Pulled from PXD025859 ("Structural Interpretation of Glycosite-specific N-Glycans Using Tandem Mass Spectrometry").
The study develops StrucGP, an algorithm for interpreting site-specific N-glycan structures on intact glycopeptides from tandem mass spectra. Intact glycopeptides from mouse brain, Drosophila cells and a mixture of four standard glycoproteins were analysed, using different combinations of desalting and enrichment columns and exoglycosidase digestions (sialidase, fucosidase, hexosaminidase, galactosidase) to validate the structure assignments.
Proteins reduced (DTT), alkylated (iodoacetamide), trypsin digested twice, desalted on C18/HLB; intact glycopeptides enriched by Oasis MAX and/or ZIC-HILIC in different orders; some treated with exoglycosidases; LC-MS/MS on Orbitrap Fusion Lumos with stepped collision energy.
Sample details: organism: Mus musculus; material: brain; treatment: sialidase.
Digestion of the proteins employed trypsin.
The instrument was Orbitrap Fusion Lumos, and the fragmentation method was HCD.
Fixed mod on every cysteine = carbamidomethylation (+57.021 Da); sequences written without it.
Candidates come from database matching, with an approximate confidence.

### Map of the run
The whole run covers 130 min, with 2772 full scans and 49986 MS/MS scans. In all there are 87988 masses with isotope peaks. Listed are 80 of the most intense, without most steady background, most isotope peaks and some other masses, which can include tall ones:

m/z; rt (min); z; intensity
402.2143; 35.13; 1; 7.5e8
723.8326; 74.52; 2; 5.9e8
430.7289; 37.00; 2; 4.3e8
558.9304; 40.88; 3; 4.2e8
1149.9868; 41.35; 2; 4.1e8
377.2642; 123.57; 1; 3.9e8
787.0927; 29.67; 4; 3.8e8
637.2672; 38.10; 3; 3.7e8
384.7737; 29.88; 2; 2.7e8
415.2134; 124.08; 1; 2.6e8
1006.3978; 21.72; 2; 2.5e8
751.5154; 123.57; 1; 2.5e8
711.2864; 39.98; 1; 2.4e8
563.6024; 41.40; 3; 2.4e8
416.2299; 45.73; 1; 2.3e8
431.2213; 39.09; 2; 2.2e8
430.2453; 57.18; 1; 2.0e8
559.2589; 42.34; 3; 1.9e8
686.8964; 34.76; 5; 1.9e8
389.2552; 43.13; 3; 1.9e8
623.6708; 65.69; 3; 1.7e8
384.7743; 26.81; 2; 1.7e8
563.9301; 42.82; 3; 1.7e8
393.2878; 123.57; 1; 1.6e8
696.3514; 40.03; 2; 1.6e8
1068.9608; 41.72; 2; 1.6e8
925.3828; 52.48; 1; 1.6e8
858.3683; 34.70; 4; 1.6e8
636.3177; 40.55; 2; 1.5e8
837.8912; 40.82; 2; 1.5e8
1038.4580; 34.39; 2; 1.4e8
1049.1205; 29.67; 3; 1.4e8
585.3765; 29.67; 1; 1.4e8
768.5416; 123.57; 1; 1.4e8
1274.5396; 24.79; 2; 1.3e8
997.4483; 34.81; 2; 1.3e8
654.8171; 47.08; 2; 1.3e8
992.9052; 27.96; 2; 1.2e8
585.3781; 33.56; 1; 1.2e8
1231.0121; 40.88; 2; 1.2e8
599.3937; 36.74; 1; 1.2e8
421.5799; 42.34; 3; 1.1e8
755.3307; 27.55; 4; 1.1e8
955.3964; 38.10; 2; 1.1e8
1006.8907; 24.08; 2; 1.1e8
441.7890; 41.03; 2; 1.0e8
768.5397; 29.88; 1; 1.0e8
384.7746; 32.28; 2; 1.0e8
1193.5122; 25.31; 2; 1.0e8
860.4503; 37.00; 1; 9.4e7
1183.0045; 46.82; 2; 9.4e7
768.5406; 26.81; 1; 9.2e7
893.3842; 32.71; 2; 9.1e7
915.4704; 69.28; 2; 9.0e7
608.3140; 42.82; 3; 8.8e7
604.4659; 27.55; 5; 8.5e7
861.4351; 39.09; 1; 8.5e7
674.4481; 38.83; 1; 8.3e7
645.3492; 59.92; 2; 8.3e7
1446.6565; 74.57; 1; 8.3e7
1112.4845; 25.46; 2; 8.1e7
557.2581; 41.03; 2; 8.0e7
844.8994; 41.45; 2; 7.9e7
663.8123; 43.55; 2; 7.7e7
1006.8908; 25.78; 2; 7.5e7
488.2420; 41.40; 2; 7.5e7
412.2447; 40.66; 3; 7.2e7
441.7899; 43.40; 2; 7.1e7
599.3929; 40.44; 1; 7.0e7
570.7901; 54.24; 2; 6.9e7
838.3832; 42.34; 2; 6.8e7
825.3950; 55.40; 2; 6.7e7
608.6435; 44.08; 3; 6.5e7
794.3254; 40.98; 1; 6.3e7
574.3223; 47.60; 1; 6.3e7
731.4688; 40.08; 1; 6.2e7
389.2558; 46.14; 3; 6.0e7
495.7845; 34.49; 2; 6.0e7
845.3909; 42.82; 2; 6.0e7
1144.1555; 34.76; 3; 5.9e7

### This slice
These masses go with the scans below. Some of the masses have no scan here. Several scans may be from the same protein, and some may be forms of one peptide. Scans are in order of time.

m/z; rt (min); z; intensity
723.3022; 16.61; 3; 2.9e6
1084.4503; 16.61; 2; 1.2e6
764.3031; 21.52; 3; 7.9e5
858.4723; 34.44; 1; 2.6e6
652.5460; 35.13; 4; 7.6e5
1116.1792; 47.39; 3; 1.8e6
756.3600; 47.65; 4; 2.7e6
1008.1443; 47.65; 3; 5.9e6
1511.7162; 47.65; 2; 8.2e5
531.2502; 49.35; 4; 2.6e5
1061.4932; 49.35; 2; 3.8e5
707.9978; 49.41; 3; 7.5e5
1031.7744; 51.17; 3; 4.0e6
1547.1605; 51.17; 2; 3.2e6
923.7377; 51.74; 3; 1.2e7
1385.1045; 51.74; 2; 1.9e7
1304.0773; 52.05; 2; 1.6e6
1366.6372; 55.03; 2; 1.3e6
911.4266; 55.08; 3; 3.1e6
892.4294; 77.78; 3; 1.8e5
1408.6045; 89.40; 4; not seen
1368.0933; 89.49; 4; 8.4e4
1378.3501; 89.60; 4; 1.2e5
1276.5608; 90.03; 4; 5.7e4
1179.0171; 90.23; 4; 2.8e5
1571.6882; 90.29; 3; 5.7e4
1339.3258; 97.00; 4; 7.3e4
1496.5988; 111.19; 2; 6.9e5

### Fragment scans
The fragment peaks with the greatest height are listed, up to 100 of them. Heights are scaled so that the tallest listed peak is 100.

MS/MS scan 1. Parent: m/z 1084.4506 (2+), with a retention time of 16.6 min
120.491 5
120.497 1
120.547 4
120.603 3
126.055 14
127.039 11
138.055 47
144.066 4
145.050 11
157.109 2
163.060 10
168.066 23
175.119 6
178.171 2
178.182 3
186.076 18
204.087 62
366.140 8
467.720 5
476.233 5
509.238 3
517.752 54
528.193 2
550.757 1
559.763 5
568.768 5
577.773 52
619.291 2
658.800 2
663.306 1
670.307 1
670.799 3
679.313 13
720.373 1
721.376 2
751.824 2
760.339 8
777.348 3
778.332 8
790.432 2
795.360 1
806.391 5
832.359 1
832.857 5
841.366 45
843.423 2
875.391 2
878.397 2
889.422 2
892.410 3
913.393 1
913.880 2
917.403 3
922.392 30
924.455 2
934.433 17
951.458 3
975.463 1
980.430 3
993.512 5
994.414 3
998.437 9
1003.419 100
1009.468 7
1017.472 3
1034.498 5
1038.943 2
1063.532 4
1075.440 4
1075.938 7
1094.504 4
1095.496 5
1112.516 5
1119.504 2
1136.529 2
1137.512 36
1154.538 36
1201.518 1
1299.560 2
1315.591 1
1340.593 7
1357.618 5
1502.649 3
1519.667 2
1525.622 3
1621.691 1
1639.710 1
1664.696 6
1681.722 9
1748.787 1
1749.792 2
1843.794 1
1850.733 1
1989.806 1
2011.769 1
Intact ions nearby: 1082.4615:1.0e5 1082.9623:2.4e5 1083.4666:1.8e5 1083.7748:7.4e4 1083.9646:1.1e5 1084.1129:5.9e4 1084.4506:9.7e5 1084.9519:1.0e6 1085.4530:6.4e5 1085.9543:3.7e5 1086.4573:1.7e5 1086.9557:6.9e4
What each peak is: 175.119 -> y1, 795.360 -> y6, 663.306 -> b5, 777.348 -> b6, 157.109 -> y1-H2O, 778.332 -> y6-NH3, 138.055 -> ox HexNAc fragment, 144.066 -> ox HexNAc fragment, 168.066 -> ox HexNAc-2H2O, 186.076 -> ox HexNAc-H2O, 204.087 -> ox HexNAc, 366.140 -> ox HexHexNAc, 476.233 -> Y0++, 528.193 -> ox Hex2HexNAc, 577.773 -> Y1++, 679.313 -> Y2++, 760.339 -> Y3++, 841.366 -> Y4++, 922.392 -> Y5++, 951.458 -> Y0, 1154.538 -> Y1, 1357.618 -> Y2, 1519.667 -> Y3, 1681.722 -> Y4, 1843.794 -> Y5
Top candidate: RACQFN(HexNAc2Hex5)R
Est. probability: 90%
Source protein: Sodium/potassium-transporting ATPase subunit beta-2 (Atp1b2, P14231)

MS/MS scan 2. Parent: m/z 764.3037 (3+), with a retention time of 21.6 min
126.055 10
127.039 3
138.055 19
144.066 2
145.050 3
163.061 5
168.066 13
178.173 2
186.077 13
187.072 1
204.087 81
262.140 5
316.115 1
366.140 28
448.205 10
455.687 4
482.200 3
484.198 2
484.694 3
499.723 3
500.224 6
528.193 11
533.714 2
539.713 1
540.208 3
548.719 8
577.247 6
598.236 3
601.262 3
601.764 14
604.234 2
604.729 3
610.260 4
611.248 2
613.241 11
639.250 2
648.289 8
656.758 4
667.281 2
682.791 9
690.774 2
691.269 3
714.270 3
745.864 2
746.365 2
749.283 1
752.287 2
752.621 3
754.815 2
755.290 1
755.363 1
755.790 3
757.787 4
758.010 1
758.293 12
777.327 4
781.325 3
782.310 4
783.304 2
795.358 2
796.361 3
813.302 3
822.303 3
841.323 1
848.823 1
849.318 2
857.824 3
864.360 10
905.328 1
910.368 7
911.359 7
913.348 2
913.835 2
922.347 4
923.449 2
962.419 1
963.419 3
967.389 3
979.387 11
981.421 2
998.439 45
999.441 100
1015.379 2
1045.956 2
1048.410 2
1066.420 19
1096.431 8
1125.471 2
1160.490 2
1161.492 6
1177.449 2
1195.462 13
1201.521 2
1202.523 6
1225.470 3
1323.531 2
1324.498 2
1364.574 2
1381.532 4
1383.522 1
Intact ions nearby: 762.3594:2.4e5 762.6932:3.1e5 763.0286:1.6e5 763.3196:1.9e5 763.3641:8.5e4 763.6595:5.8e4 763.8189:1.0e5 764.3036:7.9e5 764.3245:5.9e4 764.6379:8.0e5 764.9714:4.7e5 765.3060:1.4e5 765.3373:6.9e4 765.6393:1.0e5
What each peak is: 648.289 -> y6, 777.327 -> y7, 864.360 -> y8, 979.387 -> y9, 656.758 -> b13++, 714.270 -> b14++, 757.787 -> b15++, 822.303 -> b16++, 1015.379 -> y20-NH3++, 849.318 -> b9-NH3, 749.283 -> b15-NH3++, 813.302 -> b16-H2O++, 758.293 -> prec-H2O+++
Top candidate: R(cit)SSSGSTDSEESTDSEEEDGAK
Est. probability: 20%
Other possibilities: R(cit)SSSGSTDSEETSDSEEEDGAK (confidence 5%)
These differ by one swap of neighbours.
Source protein: Serine/threonine-protein phosphatase 6 regulatory subunit 3 (Ppp6r3, Q922D4), if the peptide is right

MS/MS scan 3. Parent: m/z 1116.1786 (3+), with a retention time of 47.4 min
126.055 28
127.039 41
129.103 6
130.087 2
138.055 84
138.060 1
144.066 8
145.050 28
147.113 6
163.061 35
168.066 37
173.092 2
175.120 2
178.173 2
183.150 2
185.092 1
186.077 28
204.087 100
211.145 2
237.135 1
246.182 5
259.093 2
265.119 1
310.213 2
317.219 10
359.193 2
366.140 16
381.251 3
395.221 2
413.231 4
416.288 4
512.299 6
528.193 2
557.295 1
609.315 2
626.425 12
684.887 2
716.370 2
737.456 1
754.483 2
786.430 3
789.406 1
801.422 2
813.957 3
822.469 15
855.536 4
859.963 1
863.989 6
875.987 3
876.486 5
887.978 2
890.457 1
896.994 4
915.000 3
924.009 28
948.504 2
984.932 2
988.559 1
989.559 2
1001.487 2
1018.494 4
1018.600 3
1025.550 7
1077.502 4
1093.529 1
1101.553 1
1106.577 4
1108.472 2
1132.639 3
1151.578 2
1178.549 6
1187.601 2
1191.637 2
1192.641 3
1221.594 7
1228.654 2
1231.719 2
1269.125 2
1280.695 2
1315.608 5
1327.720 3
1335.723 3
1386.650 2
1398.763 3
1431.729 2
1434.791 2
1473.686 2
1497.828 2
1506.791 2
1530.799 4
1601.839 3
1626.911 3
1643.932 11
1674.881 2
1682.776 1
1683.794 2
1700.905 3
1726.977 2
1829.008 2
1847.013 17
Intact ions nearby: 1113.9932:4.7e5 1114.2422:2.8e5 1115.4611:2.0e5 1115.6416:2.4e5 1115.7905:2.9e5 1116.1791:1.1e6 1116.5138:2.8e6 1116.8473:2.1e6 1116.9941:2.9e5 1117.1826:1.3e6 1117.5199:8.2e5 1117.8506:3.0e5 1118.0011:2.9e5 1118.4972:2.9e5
What each peak is: 147.113 -> y1, 246.182 -> y2, 317.219 -> y3, 416.288 -> y4, 626.425 -> y6, 754.483 -> y7, 855.536 -> y8, 1018.600 -> y9, 1132.639 -> y10, 1231.719 -> y11, 684.887 -> y12++, 413.231 -> b3, 512.299 -> b4, 789.406 -> b6, 890.457 -> b7, 1228.654 -> b10, 1327.720 -> b11, 1398.763 -> b12, 1497.828 -> b13, 129.103 -> y1-H2O, 130.087 -> y1-NH3, 737.456 -> y7-NH3, 395.221 -> b3-H2O, 609.315 -> b5-NH3, 1001.487 -> b8-NH3, 138.055 -> ox HexNAc fragment, 144.066 -> ox HexNAc fragment, 168.066 -> ox HexNAc-2H2O, 186.077 -> ox HexNAc-H2O, 204.087 -> ox HexNAc, 366.140 -> ox HexHexNAc, 528.193 -> ox Hex2HexNAc, 822.469 -> Y0++, 924.009 -> Y1++, 1025.550 -> Y2++, 1106.577 -> Y3++, 1187.601 -> Y4++, 1643.932 -> Y0, 1847.013 -> Y1, 183.150 -> internal PL-CO, 211.145 -> internal PL, 237.135 -> internal HV, 265.119 -> internal YT, 310.213 -> internal PLV, 381.251 -> internal PLVA
Top candidate: KFHVN(HexNAc2Hex8)YTQPLVAVK
Est. probability: 90%
Source protein: Sodium/potassium-transporting ATPase subunit beta-2 (Atp1b2, P14231)

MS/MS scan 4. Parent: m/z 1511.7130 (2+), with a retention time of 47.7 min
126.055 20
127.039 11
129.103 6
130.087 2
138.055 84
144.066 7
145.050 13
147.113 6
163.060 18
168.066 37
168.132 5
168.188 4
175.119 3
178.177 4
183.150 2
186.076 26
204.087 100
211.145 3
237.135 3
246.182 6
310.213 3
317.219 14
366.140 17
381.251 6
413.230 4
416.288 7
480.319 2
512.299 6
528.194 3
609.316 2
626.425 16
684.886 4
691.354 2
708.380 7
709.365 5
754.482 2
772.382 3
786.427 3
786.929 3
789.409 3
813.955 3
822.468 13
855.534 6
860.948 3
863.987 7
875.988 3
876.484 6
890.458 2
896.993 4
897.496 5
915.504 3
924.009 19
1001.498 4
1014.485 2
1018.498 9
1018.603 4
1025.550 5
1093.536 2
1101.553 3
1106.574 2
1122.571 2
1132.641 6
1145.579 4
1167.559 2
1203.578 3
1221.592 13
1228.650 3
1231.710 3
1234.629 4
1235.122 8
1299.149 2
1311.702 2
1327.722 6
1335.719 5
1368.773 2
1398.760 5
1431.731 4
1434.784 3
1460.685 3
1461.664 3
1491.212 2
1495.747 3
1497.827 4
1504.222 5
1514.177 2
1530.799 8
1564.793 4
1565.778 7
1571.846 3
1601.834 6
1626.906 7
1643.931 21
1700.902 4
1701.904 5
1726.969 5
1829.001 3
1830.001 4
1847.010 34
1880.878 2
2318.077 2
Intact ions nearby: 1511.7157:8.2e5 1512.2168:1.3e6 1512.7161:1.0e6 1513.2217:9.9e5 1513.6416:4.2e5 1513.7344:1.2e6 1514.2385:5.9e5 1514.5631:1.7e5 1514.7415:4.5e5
What each peak is: 147.113 -> y1, 246.182 -> y2, 317.219 -> y3, 416.288 -> y4, 626.425 -> y6, 754.482 -> y7, 855.534 -> y8, 1018.603 -> y9, 1132.641 -> y10, 1231.710 -> y11, 1368.773 -> y12, 684.886 -> y12++, 413.230 -> b3, 512.299 -> b4, 789.409 -> b6, 890.458 -> b7, 1228.650 -> b10, 1327.722 -> b11, 1398.760 -> b12, 1497.827 -> b13, 129.103 -> y1-H2O, 130.087 -> y1-NH3, 609.316 -> b5-NH3, 772.382 -> b6-NH3, 1001.498 -> b8-NH3, 138.055 -> ox HexNAc fragment, 144.066 -> ox HexNAc fragment, 168.066 -> ox HexNAc-2H2O, 186.076 -> ox HexNAc-H2O, 204.087 -> ox HexNAc, 366.140 -> ox HexHexNAc, 528.194 -> ox Hex2HexNAc, 822.468 -> Y0++, 924.009 -> Y1++, 1025.550 -> Y2++, 1106.574 -> Y3++, 1643.931 -> Y0, 1847.010 -> Y1, 183.150 -> internal PL-CO, 211.145 -> internal PL, 237.135 -> internal HV, 310.213 -> internal PLV, 381.251 -> internal PLVA, 480.319 -> internal PLVAV
Top candidate: KFHVN(HexNAc2Hex6)YTQPLVAVK
Est. probability: 90%
Source protein: Sodium/potassium-transporting ATPase subunit beta-2 (Atp1b2, P14231)

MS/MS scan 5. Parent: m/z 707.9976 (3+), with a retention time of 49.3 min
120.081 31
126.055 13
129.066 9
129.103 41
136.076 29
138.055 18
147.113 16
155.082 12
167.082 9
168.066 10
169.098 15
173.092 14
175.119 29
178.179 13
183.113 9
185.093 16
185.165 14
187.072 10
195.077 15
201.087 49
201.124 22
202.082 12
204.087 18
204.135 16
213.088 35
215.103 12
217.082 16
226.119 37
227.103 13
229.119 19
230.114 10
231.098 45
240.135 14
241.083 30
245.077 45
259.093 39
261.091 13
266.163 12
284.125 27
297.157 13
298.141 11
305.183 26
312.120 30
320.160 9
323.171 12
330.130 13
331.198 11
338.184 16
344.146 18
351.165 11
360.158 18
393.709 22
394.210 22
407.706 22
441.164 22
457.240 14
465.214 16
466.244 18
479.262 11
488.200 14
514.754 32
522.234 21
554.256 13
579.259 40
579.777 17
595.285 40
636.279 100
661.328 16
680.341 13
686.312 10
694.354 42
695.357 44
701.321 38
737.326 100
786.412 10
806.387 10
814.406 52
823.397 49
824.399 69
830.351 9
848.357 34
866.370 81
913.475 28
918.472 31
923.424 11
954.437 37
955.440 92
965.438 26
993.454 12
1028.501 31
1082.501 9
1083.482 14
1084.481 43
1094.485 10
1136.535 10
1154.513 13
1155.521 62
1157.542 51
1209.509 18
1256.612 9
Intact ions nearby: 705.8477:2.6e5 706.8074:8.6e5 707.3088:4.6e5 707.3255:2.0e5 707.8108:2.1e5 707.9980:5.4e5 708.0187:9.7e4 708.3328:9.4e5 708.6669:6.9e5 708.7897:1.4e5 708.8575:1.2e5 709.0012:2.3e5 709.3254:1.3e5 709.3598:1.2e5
What each peak is: 147.113 -> y1, 204.135 -> y2, 305.183 -> y3, 465.214 -> y4, 522.234 -> y5, 579.259 -> y6, 636.279 -> y7, 737.326 -> y8, 866.370 -> y9, 965.438 -> y10, 1094.485 -> y11, 1209.509 -> y12, 266.163 -> b2, 554.256 -> b5, 701.321 -> b6, 351.165 -> b6++, 814.406 -> b7, 407.706 -> b7++, 913.475 -> b8, 457.240 -> b8++, 1028.501 -> b9, 514.754 -> b9++, 1157.542 -> b10, 1256.612 -> b11, 129.103 -> y1-H2O, 360.158 -> y8-H2O++, 848.357 -> y9-H2O, 786.412 -> a7, 344.146 -> internal VDE, 120.081 -> imm F
Top candidate: KHGCAFLVDEVQ(deam)TGGGCTGK
Est. probability: 99%
Source protein: 4-aminobutyrate aminotransferase, mitochondrial (Abat, P61922)

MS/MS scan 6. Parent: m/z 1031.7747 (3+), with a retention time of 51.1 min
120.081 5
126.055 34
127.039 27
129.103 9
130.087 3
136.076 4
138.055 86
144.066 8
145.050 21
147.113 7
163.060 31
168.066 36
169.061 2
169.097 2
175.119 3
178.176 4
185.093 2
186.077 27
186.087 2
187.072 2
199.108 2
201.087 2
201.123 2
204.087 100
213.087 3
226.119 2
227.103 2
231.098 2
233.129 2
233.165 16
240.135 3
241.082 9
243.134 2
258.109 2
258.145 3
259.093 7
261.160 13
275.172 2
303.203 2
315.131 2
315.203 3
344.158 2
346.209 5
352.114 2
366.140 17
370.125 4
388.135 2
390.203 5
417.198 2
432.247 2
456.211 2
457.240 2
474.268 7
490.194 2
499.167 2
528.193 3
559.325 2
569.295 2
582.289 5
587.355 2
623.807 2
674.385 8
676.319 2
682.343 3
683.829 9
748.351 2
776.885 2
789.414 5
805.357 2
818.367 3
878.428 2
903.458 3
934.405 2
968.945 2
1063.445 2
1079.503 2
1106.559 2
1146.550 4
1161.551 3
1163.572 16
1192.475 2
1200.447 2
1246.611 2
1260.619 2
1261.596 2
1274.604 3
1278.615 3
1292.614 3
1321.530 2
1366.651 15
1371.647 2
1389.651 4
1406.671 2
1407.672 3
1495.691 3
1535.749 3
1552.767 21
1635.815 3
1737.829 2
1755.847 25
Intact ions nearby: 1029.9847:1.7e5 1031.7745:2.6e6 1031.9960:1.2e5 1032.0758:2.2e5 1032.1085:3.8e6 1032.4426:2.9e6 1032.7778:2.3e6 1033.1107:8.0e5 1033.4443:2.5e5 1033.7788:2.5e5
What each peak is: 147.113 -> y1, 275.172 -> y2, 346.209 -> y3, 474.268 -> y4, 587.355 -> y5, 674.385 -> y6, 789.414 -> y7, 903.458 -> y8, 1163.572 -> y10, 582.289 -> y10++, 1292.614 -> y11, 261.160 -> b2, 390.203 -> b3, 1079.503 -> b9, 1278.615 -> b11, 1406.671 -> b12, 129.103 -> y1-H2O, 130.087 -> y1-NH3, 258.145 -> y2-NH3, 457.240 -> y4-NH3, 1146.550 -> y10-NH3, 1274.604 -> y11-H2O, 233.165 -> a2, 138.055 -> ox HexNAc fragment, 144.066 -> ox HexNAc fragment, 168.066 -> ox HexNAc-2H2O, 186.077 -> ox HexNAc-H2O, 204.087 -> ox HexNAc, 366.140 -> ox HexHexNAc, 528.193 -> ox Hex2HexNAc, 776.885 -> Y0++, 878.428 -> Y1++, 1552.767 -> Y0, 1755.847 -> Y1, 199.108 -> internal EP-CO, 201.123 -> internal SI, 227.103 -> internal EP, 243.134 -> internal LE, 490.194 -> internal PYND, 120.081 -> imm F, 136.076 -> imm Y, 1407.672 -> b12 isotope
Top candidate: FLEPYN(HexNAc2Hex7)DSIQAQK
Est. probability: 90%
Source protein: Sodium/potassium-transporting ATPase subunit beta-2 (Atp1b2, P14231)

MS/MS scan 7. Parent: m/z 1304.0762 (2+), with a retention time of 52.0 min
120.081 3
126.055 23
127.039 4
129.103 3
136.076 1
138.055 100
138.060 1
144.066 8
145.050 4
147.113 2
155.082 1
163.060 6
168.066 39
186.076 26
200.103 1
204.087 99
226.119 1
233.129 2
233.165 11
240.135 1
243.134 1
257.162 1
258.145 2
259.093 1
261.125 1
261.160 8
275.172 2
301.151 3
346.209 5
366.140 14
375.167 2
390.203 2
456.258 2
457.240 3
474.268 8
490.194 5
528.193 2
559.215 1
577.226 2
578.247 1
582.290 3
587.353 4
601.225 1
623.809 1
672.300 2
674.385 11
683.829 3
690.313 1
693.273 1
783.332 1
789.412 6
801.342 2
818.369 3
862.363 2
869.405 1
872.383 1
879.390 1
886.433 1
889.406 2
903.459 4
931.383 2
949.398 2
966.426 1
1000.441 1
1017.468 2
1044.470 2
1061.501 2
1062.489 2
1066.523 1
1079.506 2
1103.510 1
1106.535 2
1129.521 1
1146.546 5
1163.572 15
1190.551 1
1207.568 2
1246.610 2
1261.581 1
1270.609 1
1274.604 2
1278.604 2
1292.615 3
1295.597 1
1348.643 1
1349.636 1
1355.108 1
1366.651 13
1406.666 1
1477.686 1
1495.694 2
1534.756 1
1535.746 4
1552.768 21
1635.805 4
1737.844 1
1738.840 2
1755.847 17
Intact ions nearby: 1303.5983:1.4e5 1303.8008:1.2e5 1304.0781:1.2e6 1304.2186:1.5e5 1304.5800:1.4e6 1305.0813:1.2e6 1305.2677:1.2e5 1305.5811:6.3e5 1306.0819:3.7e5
What each peak is: 147.113 -> y1, 275.172 -> y2, 346.209 -> y3, 474.268 -> y4, 587.353 -> y5, 674.385 -> y6, 789.412 -> y7, 903.459 -> y8, 1066.523 -> y9, 1163.572 -> y10, 582.290 -> y10++, 1292.615 -> y11, 261.160 -> b2, 390.203 -> b3, 879.390 -> b7, 966.426 -> b8, 1079.506 -> b9, 1207.568 -> b10, 1278.604 -> b11, 1406.666 -> b12, 129.103 -> y1-H2O, 257.162 -> y2-H2O, 258.145 -> y2-NH3, 456.258 -> y4-H2O, 457.240 -> y4-NH3, 886.433 -> y8-NH3, 1146.546 -> y10-NH3, 1274.604 -> y11-H2O, 862.363 -> b7-NH3, 949.398 -> b8-NH3, 1061.501 -> b9-H2O, 1062.489 -> b9-NH3, 1261.581 -> b11-NH3, 233.165 -> a2, 138.055 -> ox HexNAc fragment, 144.066 -> ox HexNAc fragment, 168.066 -> ox HexNAc-2H2O, 186.076 -> ox HexNAc-H2O, 204.087 -> ox HexNAc, 366.140 -> ox HexHexNAc, 528.193 -> ox Hex2HexNAc, 1552.768 -> Y0, 1755.847 -> Y1, 200.103 -> internal QA, 233.129 -> internal PY-CO, 243.134 -> internal LE, 261.125 -> internal PY, 375.167 -> internal PYN, 490.194 -> internal PYND, 577.226 -> internal PYNDS, 690.313 -> internal PYNDSI, 120.081 -> imm F, 136.076 -> imm Y
Top candidate: FLEPYN(HexNAc2Hex4)DSIQAQK
Est. probability: 90%
Source protein: Sodium/potassium-transporting ATPase subunit beta-2 (Atp1b2, P14231)

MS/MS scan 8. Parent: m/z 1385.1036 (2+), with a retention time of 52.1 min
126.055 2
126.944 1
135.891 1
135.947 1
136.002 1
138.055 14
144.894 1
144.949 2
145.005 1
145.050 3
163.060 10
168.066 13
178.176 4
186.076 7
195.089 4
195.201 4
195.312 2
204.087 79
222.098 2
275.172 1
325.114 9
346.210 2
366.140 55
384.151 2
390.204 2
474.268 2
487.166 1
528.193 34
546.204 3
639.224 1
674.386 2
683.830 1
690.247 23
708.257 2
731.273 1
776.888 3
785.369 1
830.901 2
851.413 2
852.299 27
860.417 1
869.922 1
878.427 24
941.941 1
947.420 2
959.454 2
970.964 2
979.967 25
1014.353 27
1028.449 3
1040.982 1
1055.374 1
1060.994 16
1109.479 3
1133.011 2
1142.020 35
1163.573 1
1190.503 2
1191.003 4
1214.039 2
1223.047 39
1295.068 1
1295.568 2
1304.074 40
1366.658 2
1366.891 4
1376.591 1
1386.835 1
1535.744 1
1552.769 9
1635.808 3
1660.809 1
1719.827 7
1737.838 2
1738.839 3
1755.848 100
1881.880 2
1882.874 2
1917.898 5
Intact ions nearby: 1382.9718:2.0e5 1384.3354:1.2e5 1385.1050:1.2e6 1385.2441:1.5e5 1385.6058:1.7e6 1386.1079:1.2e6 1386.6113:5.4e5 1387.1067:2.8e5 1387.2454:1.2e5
What each peak is: 275.172 -> y2, 346.210 -> y3, 474.268 -> y4, 674.386 -> y6, 1163.573 -> y10, 390.204 -> b3, 138.055 -> ox HexNAc fragment, 168.066 -> ox HexNAc-2H2O, 186.076 -> ox HexNAc-H2O, 204.087 -> ox HexNAc, 366.140 -> ox HexHexNAc, 528.193 -> ox Hex2HexNAc, 776.888 -> Y0++, 878.427 -> Y1++, 979.967 -> Y2++, 1060.994 -> Y3++, 1142.020 -> Y4++, 1223.047 -> Y5++, 1552.769 -> Y0, 1755.848 -> Y1
Top candidate: FLEPYN(HexNAc2Hex5)DSIQAQK
Est. probability: 90%
Source protein: Sodium/potassium-transporting ATPase subunit beta-2 (Atp1b2, P14231)

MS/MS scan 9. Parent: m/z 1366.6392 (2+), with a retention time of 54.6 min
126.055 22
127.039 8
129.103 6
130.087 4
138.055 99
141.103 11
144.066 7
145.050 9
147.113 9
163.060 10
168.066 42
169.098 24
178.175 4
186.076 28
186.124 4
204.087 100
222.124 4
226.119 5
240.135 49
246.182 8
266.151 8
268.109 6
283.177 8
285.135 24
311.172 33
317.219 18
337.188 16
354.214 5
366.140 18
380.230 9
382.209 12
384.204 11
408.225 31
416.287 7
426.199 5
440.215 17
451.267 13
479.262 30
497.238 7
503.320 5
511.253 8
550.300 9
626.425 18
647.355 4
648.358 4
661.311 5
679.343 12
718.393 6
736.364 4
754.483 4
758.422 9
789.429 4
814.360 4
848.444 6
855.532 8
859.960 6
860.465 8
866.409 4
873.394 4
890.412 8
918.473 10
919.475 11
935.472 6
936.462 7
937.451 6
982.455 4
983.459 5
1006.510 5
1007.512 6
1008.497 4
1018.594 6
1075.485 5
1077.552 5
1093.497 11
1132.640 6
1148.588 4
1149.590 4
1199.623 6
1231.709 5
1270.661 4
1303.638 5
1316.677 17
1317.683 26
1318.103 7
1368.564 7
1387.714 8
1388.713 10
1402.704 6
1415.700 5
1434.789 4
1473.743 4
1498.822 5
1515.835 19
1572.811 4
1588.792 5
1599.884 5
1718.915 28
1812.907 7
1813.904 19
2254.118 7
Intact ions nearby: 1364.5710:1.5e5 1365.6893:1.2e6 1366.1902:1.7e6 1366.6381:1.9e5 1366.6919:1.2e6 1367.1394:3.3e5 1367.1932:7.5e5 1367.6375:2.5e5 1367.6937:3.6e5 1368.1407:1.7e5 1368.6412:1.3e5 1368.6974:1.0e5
What each peak is: 147.113 -> y1, 246.182 -> y2, 317.219 -> y3, 416.287 -> y4, 626.425 -> y6, 754.483 -> y7, 855.532 -> y8, 1018.594 -> y9, 1132.640 -> y10, 1231.709 -> y11, 285.135 -> b2, 384.204 -> b3, 661.311 -> b5, 890.412 -> b7, 1199.623 -> b10, 1270.661 -> b11, 129.103 -> y1-H2O, 130.087 -> y1-NH3, 873.394 -> b7-NH3, 138.055 -> ox HexNAc fragment, 144.066 -> ox HexNAc fragment, 168.066 -> ox HexNAc-2H2O, 186.076 -> ox HexNAc-H2O, 204.087 -> ox HexNAc, 366.140 -> ox HexHexNAc, 758.422 -> Y0++, 859.960 -> Y1++, 1515.835 -> Y0, 1718.915 -> Y1, 226.119 -> internal QP, 860.465 -> Y1++ isotope
Top candidate: FHVN(HexNAc2Hex5)YTQPLVAVK
Est. probability: 90%
Source protein: Sodium/potassium-transporting ATPase subunit beta-2 (Atp1b2, P14231)

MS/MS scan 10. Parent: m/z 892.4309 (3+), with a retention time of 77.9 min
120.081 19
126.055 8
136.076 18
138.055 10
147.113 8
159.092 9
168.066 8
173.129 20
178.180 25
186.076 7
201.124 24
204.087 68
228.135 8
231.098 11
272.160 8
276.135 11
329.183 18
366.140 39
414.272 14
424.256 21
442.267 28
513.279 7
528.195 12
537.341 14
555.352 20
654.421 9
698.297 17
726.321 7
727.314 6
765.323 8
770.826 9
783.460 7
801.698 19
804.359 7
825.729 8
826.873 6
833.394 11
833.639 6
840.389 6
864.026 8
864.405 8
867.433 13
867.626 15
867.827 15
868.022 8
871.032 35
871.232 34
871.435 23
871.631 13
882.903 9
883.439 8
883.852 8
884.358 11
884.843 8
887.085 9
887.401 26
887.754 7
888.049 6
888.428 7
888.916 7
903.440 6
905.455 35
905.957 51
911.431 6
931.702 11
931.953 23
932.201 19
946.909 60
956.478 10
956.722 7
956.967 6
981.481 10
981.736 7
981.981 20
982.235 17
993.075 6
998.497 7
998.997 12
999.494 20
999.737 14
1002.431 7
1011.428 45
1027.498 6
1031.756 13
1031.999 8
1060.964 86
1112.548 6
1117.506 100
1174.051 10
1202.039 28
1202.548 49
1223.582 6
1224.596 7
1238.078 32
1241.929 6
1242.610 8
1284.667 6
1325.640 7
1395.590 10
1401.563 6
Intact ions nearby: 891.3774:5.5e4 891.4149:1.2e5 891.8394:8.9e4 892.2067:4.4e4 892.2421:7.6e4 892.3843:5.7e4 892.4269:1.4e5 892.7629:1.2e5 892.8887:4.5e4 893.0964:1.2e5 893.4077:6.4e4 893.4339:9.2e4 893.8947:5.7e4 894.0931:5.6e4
What each peak is: 946.909 -> y17++, 1011.428 -> y18++, 1060.964 -> y19++, 1117.506 -> y20++, 1174.051 -> y21++, 1238.078 -> y23++, 201.124 -> b2, 272.160 -> b3, 329.183 -> b4, 442.267 -> b5, 555.352 -> b6, 654.421 -> b7, 783.460 -> b8, 1002.431 -> y18-H2O++, 424.256 -> b5-H2O, 537.341 -> b6-H2O, 173.129 -> a2, 414.272 -> a5, 228.135 -> internal VAG, 120.081 -> imm F
Top candidate: TVAGIIVEPIQ(deam)SEGGDNHASDDFFR
Est. probability: 50%
Other possibilities: TVAGIIVEPIQSEGGDN(deam)HASDDFFR (confidence 25%)
Too few site-determining ions to place the modification firmly.
Source protein: 4-aminobutyrate aminotransferase, mitochondrial (Abat, P61922), if the peptide is right

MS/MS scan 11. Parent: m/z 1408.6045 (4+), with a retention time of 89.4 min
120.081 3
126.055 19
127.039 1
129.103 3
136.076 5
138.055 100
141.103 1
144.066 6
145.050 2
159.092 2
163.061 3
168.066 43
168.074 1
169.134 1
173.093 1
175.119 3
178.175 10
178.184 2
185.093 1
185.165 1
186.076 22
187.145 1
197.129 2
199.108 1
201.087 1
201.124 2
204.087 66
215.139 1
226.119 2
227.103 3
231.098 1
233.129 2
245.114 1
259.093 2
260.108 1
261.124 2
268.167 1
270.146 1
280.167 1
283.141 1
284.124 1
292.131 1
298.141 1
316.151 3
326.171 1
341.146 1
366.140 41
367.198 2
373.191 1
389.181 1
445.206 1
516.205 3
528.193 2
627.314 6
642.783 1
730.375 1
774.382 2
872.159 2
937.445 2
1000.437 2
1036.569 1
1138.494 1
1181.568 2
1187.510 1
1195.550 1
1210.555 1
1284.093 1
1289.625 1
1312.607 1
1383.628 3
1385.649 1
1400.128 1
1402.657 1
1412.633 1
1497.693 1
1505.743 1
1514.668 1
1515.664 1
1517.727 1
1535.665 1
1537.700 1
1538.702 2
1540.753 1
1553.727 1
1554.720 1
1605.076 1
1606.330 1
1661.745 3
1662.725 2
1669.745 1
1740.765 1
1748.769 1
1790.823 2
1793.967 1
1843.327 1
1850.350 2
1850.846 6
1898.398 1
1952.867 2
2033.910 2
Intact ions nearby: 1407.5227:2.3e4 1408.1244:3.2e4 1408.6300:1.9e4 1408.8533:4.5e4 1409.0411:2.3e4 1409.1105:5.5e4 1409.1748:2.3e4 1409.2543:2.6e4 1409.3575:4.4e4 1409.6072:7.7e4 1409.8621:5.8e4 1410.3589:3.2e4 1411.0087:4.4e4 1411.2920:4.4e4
What each peak is: none
Top candidate: unknown

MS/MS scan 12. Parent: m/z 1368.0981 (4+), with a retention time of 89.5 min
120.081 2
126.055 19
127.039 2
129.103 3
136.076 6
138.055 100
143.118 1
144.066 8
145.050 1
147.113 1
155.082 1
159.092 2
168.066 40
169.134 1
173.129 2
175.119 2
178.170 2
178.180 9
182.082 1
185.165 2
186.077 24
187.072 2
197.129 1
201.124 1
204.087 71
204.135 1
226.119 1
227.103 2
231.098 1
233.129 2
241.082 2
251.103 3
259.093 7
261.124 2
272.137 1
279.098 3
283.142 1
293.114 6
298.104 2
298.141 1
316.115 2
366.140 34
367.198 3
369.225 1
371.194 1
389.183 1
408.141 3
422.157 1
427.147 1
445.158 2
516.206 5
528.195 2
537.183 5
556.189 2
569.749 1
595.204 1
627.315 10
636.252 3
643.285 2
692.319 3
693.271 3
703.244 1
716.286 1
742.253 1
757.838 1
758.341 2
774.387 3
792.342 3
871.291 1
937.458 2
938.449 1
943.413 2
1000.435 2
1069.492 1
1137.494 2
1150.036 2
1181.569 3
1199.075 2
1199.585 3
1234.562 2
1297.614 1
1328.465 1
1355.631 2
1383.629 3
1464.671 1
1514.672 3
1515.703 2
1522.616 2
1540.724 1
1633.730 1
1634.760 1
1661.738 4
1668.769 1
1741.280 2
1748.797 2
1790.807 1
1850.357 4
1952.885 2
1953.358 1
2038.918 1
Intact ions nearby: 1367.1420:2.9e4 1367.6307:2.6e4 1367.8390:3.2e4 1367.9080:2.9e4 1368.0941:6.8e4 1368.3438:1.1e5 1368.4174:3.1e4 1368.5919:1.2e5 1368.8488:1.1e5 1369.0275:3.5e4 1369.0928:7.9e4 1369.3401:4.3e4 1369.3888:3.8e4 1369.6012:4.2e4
What each peak is: 147.113 -> y1, 204.135 -> y2, 367.198 -> y3, 627.315 -> y5, 774.387 -> y6, 1181.569 -> y9, 272.137 -> b2, 516.206 -> b4, 716.286 -> b6, 943.413 -> b8, 1000.435 -> b9, 1137.494 -> b10, 1383.629 -> b12, 692.319 -> b12++, 1514.672 -> b13, 757.838 -> b13++, 1661.738 -> b14, 129.103 -> y1-H2O, 1355.631 -> a12, 138.055 -> ox HexNAc fragment, 144.066 -> ox HexNAc fragment, 168.066 -> ox HexNAc-2H2O, 186.077 -> ox HexNAc-H2O, 204.087 -> ox HexNAc, 366.140 -> ox HexHexNAc, 528.195 -> ox Hex2HexNAc, 1748.797 -> Y0++, 1850.357 -> Y1++, 173.129 -> internal SI-CO, 187.072 -> internal DA, 201.124 -> internal SI, 233.129 -> internal PY-CO, 261.124 -> internal PY, 283.142 -> internal PAN, 298.104 -> internal EDA-H2O, 316.115 -> internal EDA, 445.158 -> internal EDAE, 120.081 -> imm F, 136.076 -> imm Y, 758.341 -> b13++ isotope
Top candidate: RDEDAENLGHFVMFPANGSIDLMYFPYYGK, glycosylated (about 1972 Da of glycan, composition uncertain), taking the precursor as the M+1 isotope peak
Est. probability: 90%
Source protein: Sodium/potassium-transporting ATPase subunit beta-2 (Atp1b2, P14231)

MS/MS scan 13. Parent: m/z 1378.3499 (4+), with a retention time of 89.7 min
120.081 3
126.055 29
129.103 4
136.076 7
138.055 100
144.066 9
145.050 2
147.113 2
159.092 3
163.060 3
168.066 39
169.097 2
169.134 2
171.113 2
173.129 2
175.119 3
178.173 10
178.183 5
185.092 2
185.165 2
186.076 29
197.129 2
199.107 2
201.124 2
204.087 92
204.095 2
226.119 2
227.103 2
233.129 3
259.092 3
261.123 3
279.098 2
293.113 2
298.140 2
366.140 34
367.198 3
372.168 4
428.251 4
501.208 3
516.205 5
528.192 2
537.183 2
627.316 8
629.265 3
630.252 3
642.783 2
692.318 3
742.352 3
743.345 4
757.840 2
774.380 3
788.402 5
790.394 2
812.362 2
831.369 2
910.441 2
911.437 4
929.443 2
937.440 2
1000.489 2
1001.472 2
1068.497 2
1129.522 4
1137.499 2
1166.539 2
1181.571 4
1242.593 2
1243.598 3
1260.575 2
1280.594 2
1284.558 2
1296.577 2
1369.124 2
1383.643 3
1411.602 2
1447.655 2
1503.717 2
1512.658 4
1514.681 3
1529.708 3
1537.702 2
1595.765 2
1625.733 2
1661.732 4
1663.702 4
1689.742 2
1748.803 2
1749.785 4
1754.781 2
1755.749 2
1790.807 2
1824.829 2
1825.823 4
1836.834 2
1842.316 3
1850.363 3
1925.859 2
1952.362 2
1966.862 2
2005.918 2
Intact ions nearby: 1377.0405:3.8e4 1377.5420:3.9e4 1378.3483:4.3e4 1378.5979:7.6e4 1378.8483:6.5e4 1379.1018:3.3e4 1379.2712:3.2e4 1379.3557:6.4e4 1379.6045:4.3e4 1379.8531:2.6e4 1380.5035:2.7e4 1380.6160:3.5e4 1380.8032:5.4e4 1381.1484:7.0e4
What each peak is: 147.113 -> y1, 367.198 -> y3, 627.316 -> y5, 774.380 -> y6, 937.440 -> y7, 1068.497 -> y8, 1181.571 -> y9, 1296.577 -> y10, 516.205 -> b4, 1137.499 -> b10, 1284.558 -> b11, 642.783 -> b11++, 1383.643 -> b12, 692.318 -> b12++, 1514.681 -> b13, 757.840 -> b13++, 1661.732 -> b14, 831.369 -> b14++, 1280.594 -> b23++, 129.103 -> y1-H2O, 1925.859 -> b17-H2O, 138.055 -> ox HexNAc fragment, 144.066 -> ox HexNAc fragment, 168.066 -> ox HexNAc-2H2O, 186.076 -> ox HexNAc-H2O, 204.087 -> ox HexNAc, 366.140 -> ox HexHexNAc, 528.192 -> ox Hex2HexNAc, 1748.803 -> Y0++, 1850.363 -> Y1++, 169.097 -> internal PA, 171.113 -> internal LG, 173.129 -> internal SI-CO, 201.124 -> internal SI, 233.129 -> internal PY-CO, 261.123 -> internal PY, 120.081 -> imm F, 136.076 -> imm Y
Top candidate: RDEDAENLGHFVMFPANGSIDLMYFPYYGK plus an N-glycan near 2013 Da; its composition is open, taking the precursor as the M+1 isotope peak
Est. probability: 90%
Source protein: Sodium/potassium-transporting ATPase subunit beta-2 (Atp1b2, P14231)

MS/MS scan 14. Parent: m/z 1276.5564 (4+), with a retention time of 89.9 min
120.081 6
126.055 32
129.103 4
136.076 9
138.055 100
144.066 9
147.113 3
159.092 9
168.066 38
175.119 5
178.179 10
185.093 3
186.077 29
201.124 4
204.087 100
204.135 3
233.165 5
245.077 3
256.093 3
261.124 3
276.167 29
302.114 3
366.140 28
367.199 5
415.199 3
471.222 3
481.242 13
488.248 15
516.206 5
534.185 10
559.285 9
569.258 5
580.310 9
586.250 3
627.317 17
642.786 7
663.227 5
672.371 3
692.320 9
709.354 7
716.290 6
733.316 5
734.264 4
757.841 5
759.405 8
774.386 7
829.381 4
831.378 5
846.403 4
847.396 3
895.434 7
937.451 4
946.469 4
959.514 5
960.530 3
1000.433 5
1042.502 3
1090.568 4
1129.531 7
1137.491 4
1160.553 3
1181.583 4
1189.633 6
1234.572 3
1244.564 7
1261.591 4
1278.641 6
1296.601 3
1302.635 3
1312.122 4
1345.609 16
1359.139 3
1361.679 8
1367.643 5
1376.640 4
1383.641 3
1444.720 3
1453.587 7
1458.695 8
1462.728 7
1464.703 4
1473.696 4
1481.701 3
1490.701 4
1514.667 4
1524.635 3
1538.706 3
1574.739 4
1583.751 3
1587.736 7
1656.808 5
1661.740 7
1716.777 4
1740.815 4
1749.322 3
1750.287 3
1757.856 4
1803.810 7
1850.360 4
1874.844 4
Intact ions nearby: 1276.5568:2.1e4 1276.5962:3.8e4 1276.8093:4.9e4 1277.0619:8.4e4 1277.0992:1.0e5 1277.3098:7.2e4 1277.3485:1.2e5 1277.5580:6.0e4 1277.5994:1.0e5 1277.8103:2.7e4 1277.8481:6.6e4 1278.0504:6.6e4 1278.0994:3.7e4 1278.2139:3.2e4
What each peak is: none
Top candidate: unidentified

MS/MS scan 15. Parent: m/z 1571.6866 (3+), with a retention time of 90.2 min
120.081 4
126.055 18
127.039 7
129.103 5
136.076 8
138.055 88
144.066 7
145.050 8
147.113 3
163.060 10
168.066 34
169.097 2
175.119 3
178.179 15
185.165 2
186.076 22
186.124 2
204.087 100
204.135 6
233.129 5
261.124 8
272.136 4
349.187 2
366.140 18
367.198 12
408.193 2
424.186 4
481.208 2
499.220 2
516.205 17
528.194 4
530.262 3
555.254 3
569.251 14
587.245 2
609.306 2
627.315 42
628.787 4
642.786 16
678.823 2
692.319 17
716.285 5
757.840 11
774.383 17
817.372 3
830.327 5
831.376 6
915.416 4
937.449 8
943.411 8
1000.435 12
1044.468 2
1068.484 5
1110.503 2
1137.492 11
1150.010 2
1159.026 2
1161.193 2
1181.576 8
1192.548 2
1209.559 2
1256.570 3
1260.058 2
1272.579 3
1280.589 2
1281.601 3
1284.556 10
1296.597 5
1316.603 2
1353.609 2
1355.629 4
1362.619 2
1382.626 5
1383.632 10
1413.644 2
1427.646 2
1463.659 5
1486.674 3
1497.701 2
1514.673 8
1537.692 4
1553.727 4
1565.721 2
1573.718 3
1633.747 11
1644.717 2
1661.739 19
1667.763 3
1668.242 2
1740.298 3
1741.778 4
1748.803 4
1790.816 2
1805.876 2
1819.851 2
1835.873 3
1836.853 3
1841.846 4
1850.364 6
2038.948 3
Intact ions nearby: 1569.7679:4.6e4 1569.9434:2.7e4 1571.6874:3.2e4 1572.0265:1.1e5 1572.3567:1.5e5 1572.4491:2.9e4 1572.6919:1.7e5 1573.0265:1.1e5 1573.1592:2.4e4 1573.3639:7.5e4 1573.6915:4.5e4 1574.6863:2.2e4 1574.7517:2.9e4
What each peak is: 147.113 -> y1, 204.135 -> y2, 367.198 -> y3, 530.262 -> y4, 627.315 -> y5, 774.383 -> y6, 937.449 -> y7, 1068.484 -> y8, 1181.576 -> y9, 1296.597 -> y10, 1553.727 -> y13, 1835.873 -> y16, 272.136 -> b2, 516.205 -> b4, 587.245 -> b5, 716.285 -> b6, 830.327 -> b7, 943.411 -> b8, 1000.435 -> b9, 1137.492 -> b10, 569.251 -> b10++, 1284.556 -> b11, 642.786 -> b11++, 1383.632 -> b12, 692.319 -> b12++, 1514.673 -> b13, 757.840 -> b13++, 1661.739 -> b14, 831.376 -> b14++, 915.416 -> b16++, 1044.468 -> b19++, 1280.589 -> b23++, 1565.721 -> b27++, 129.103 -> y1-H2O, 186.124 -> y2-H2O, 349.187 -> y3-H2O, 1644.717 -> b14-NH3, 1741.778 -> b15-NH3, 1150.010 -> b21-NH3++, 1353.609 -> b24-NH3++, 1256.570 -> a11, 1355.629 -> a12, 1486.674 -> a13, 1633.747 -> a14, 138.055 -> ox HexNAc fragment, 144.066 -> ox HexNAc fragment, 168.066 -> ox HexNAc-2H2O, 186.076 -> ox HexNAc-H2O, 204.087 -> ox HexNAc, 366.140 -> ox HexHexNAc, 528.194 -> ox Hex2HexNAc, 1463.659 -> Y5+++, 1748.803 -> Y0++, 169.097 -> internal PA, 233.129 -> internal PY-CO, 261.124 -> internal PY, 408.193 -> internal LMY, 424.186 -> internal PYY, 481.208 -> internal PYYG, 120.081 -> imm F, 136.076 -> imm Y
Top candidate: RDEDAENLGHFVMFPAN(HexNAc2Hex5)GSIDLMYFPYYGK
Est. probability: 90%
Source protein: Sodium/potassium-transporting ATPase subunit beta-2 (Atp1b2, P14231)

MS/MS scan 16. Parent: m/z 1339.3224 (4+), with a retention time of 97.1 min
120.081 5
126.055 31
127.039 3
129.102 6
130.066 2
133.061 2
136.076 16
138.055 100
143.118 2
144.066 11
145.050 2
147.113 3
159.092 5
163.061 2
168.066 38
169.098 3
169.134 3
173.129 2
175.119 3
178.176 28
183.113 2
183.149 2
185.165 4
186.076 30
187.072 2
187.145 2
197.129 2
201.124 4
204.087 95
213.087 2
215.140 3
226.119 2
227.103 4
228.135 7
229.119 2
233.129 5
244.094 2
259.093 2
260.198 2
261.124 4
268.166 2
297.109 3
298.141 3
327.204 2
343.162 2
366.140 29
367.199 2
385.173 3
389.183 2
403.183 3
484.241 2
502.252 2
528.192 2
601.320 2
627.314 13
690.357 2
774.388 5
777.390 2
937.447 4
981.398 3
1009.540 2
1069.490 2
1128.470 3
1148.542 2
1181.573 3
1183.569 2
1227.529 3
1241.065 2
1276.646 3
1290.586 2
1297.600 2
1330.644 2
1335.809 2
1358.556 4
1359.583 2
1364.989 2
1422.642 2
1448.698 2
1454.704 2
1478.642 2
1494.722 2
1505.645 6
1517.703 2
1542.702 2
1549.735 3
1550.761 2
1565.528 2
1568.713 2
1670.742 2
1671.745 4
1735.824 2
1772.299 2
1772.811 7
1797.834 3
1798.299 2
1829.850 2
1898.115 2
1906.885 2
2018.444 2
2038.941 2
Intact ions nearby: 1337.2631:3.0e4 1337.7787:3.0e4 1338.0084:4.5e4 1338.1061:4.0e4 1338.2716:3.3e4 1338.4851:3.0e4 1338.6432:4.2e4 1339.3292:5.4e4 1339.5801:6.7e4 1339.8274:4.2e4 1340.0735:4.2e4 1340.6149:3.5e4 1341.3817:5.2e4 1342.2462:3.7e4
What each peak is: 147.113 -> y1, 367.199 -> y3, 627.314 -> y5, 774.388 -> y6, 937.447 -> y7, 1181.573 -> y9, 981.398 -> b9, 1128.470 -> b10, 1227.529 -> b11, 1358.556 -> b12, 1505.645 -> b13, 129.102 -> y1-H2O, 1478.642 -> b26-H2O++, 138.055 -> ox HexNAc fragment, 144.066 -> ox HexNAc fragment, 168.066 -> ox HexNAc-2H2O, 186.076 -> ox HexNAc-H2O, 204.087 -> ox HexNAc, 366.140 -> ox HexHexNAc, 528.192 -> ox Hex2HexNAc, 1670.742 -> Y0++, 1772.299 -> Y1++, 169.098 -> internal PA, 173.129 -> internal SI-CO, 183.113 -> internal SI-H2O, 187.072 -> internal DA, 201.124 -> internal SI, 228.135 -> internal NL, 229.119 -> internal ID, 233.129 -> internal PY-CO, 244.094 -> internal EN, 261.124 -> internal PY, 120.081 -> imm F, 136.076 -> imm Y, 1772.811 -> Y1++ isotope
Top candidate: DEDAENLGHFVMFPANGSIDLMYFPYYGK carrying about 2013 Da of N-glycan of unsettled composition, taking the precursor as the M+1 isotope peak
Est. probability: 90%
Source protein: Sodium/potassium-transporting ATPase subunit beta-2 (Atp1b2, P14231)

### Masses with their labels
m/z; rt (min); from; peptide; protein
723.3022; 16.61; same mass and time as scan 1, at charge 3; RACQFN(HexNAc2Hex5)R; Atp1b2
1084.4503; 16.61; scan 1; RACQFN(HexNAc2Hex5)R; Atp1b2
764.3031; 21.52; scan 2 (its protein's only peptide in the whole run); R(cit)SSSGSTDSEESTDSEEEDGAK (only a guess); Ppp6r3, if the peptide is right (rests on one peptide)
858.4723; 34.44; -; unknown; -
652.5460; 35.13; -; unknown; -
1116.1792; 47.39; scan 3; KFHVN(HexNAc2Hex8)YTQPLVAVK; Atp1b2
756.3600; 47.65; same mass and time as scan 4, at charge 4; KFHVN(HexNAc2Hex6)YTQPLVAVK; Atp1b2
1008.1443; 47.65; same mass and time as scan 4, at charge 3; KFHVN(HexNAc2Hex6)YTQPLVAVK; Atp1b2
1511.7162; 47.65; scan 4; KFHVN(HexNAc2Hex6)YTQPLVAVK; Atp1b2
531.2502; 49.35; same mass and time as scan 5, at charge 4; KHGCAFLVDEVQ(deam)TGGGCTGK; Abat
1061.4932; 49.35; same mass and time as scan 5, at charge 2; KHGCAFLVDEVQ(deam)TGGGCTGK; Abat
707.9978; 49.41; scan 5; KHGCAFLVDEVQ(deam)TGGGCTGK; Abat
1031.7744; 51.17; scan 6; FLEPYN(HexNAc2Hex7)DSIQAQK; Atp1b2
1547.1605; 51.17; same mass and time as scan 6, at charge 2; FLEPYN(HexNAc2Hex7)DSIQAQK; Atp1b2
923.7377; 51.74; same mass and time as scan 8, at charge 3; FLEPYN(HexNAc2Hex5)DSIQAQK; Atp1b2
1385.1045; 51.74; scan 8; FLEPYN(HexNAc2Hex5)DSIQAQK; Atp1b2
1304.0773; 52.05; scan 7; FLEPYN(HexNAc2Hex4)DSIQAQK; Atp1b2
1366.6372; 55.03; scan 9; FHVN(HexNAc2Hex5)YTQPLVAVK; Atp1b2
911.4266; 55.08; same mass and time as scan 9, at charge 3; FHVN(HexNAc2Hex5)YTQPLVAVK; Atp1b2
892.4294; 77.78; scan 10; TVAGIIVEPIQ(deam)SEGGDNHASDDFFR (uncertain); Abat, if the peptide is right
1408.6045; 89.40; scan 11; unknown; -
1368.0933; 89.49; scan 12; RDEDAENLGHFVMFPANGSIDLMYFPYYGK plus an N-glycan near 1972 Da; its composition is open, taking the precursor as the M+1 isotope peak; Atp1b2
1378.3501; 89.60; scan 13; RDEDAENLGHFVMFPANGSIDLMYFPYYGK, glycosylated (about 2013 Da of glycan, composition uncertain), taking the precursor as the M+1 isotope peak; Atp1b2
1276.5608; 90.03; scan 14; unknown; -
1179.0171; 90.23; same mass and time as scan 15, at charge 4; RDEDAENLGHFVMFPAN(HexNAc2Hex5)GSIDLMYFPYYGK; Atp1b2
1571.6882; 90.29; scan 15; RDEDAENLGHFVMFPAN(HexNAc2Hex5)GSIDLMYFPYYGK; Atp1b2
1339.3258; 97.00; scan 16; DEDAENLGHFVMFPANGSIDLMYFPYYGK with an N-glycan of about 2013 Da, composition not settled, taking the precursor as the M+1 isotope peak; Atp1b2
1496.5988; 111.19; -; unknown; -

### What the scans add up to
- Scans 1, 3, 4, 6, 7, 8, 9, 12, 13, 15 and 16: 6 peptides of Sodium/potassium-transporting ATPase subunit beta-2 (Atp1b2, P14231). These scans cover residues 113-125, 148-154 and 204-247 of its 290 residues.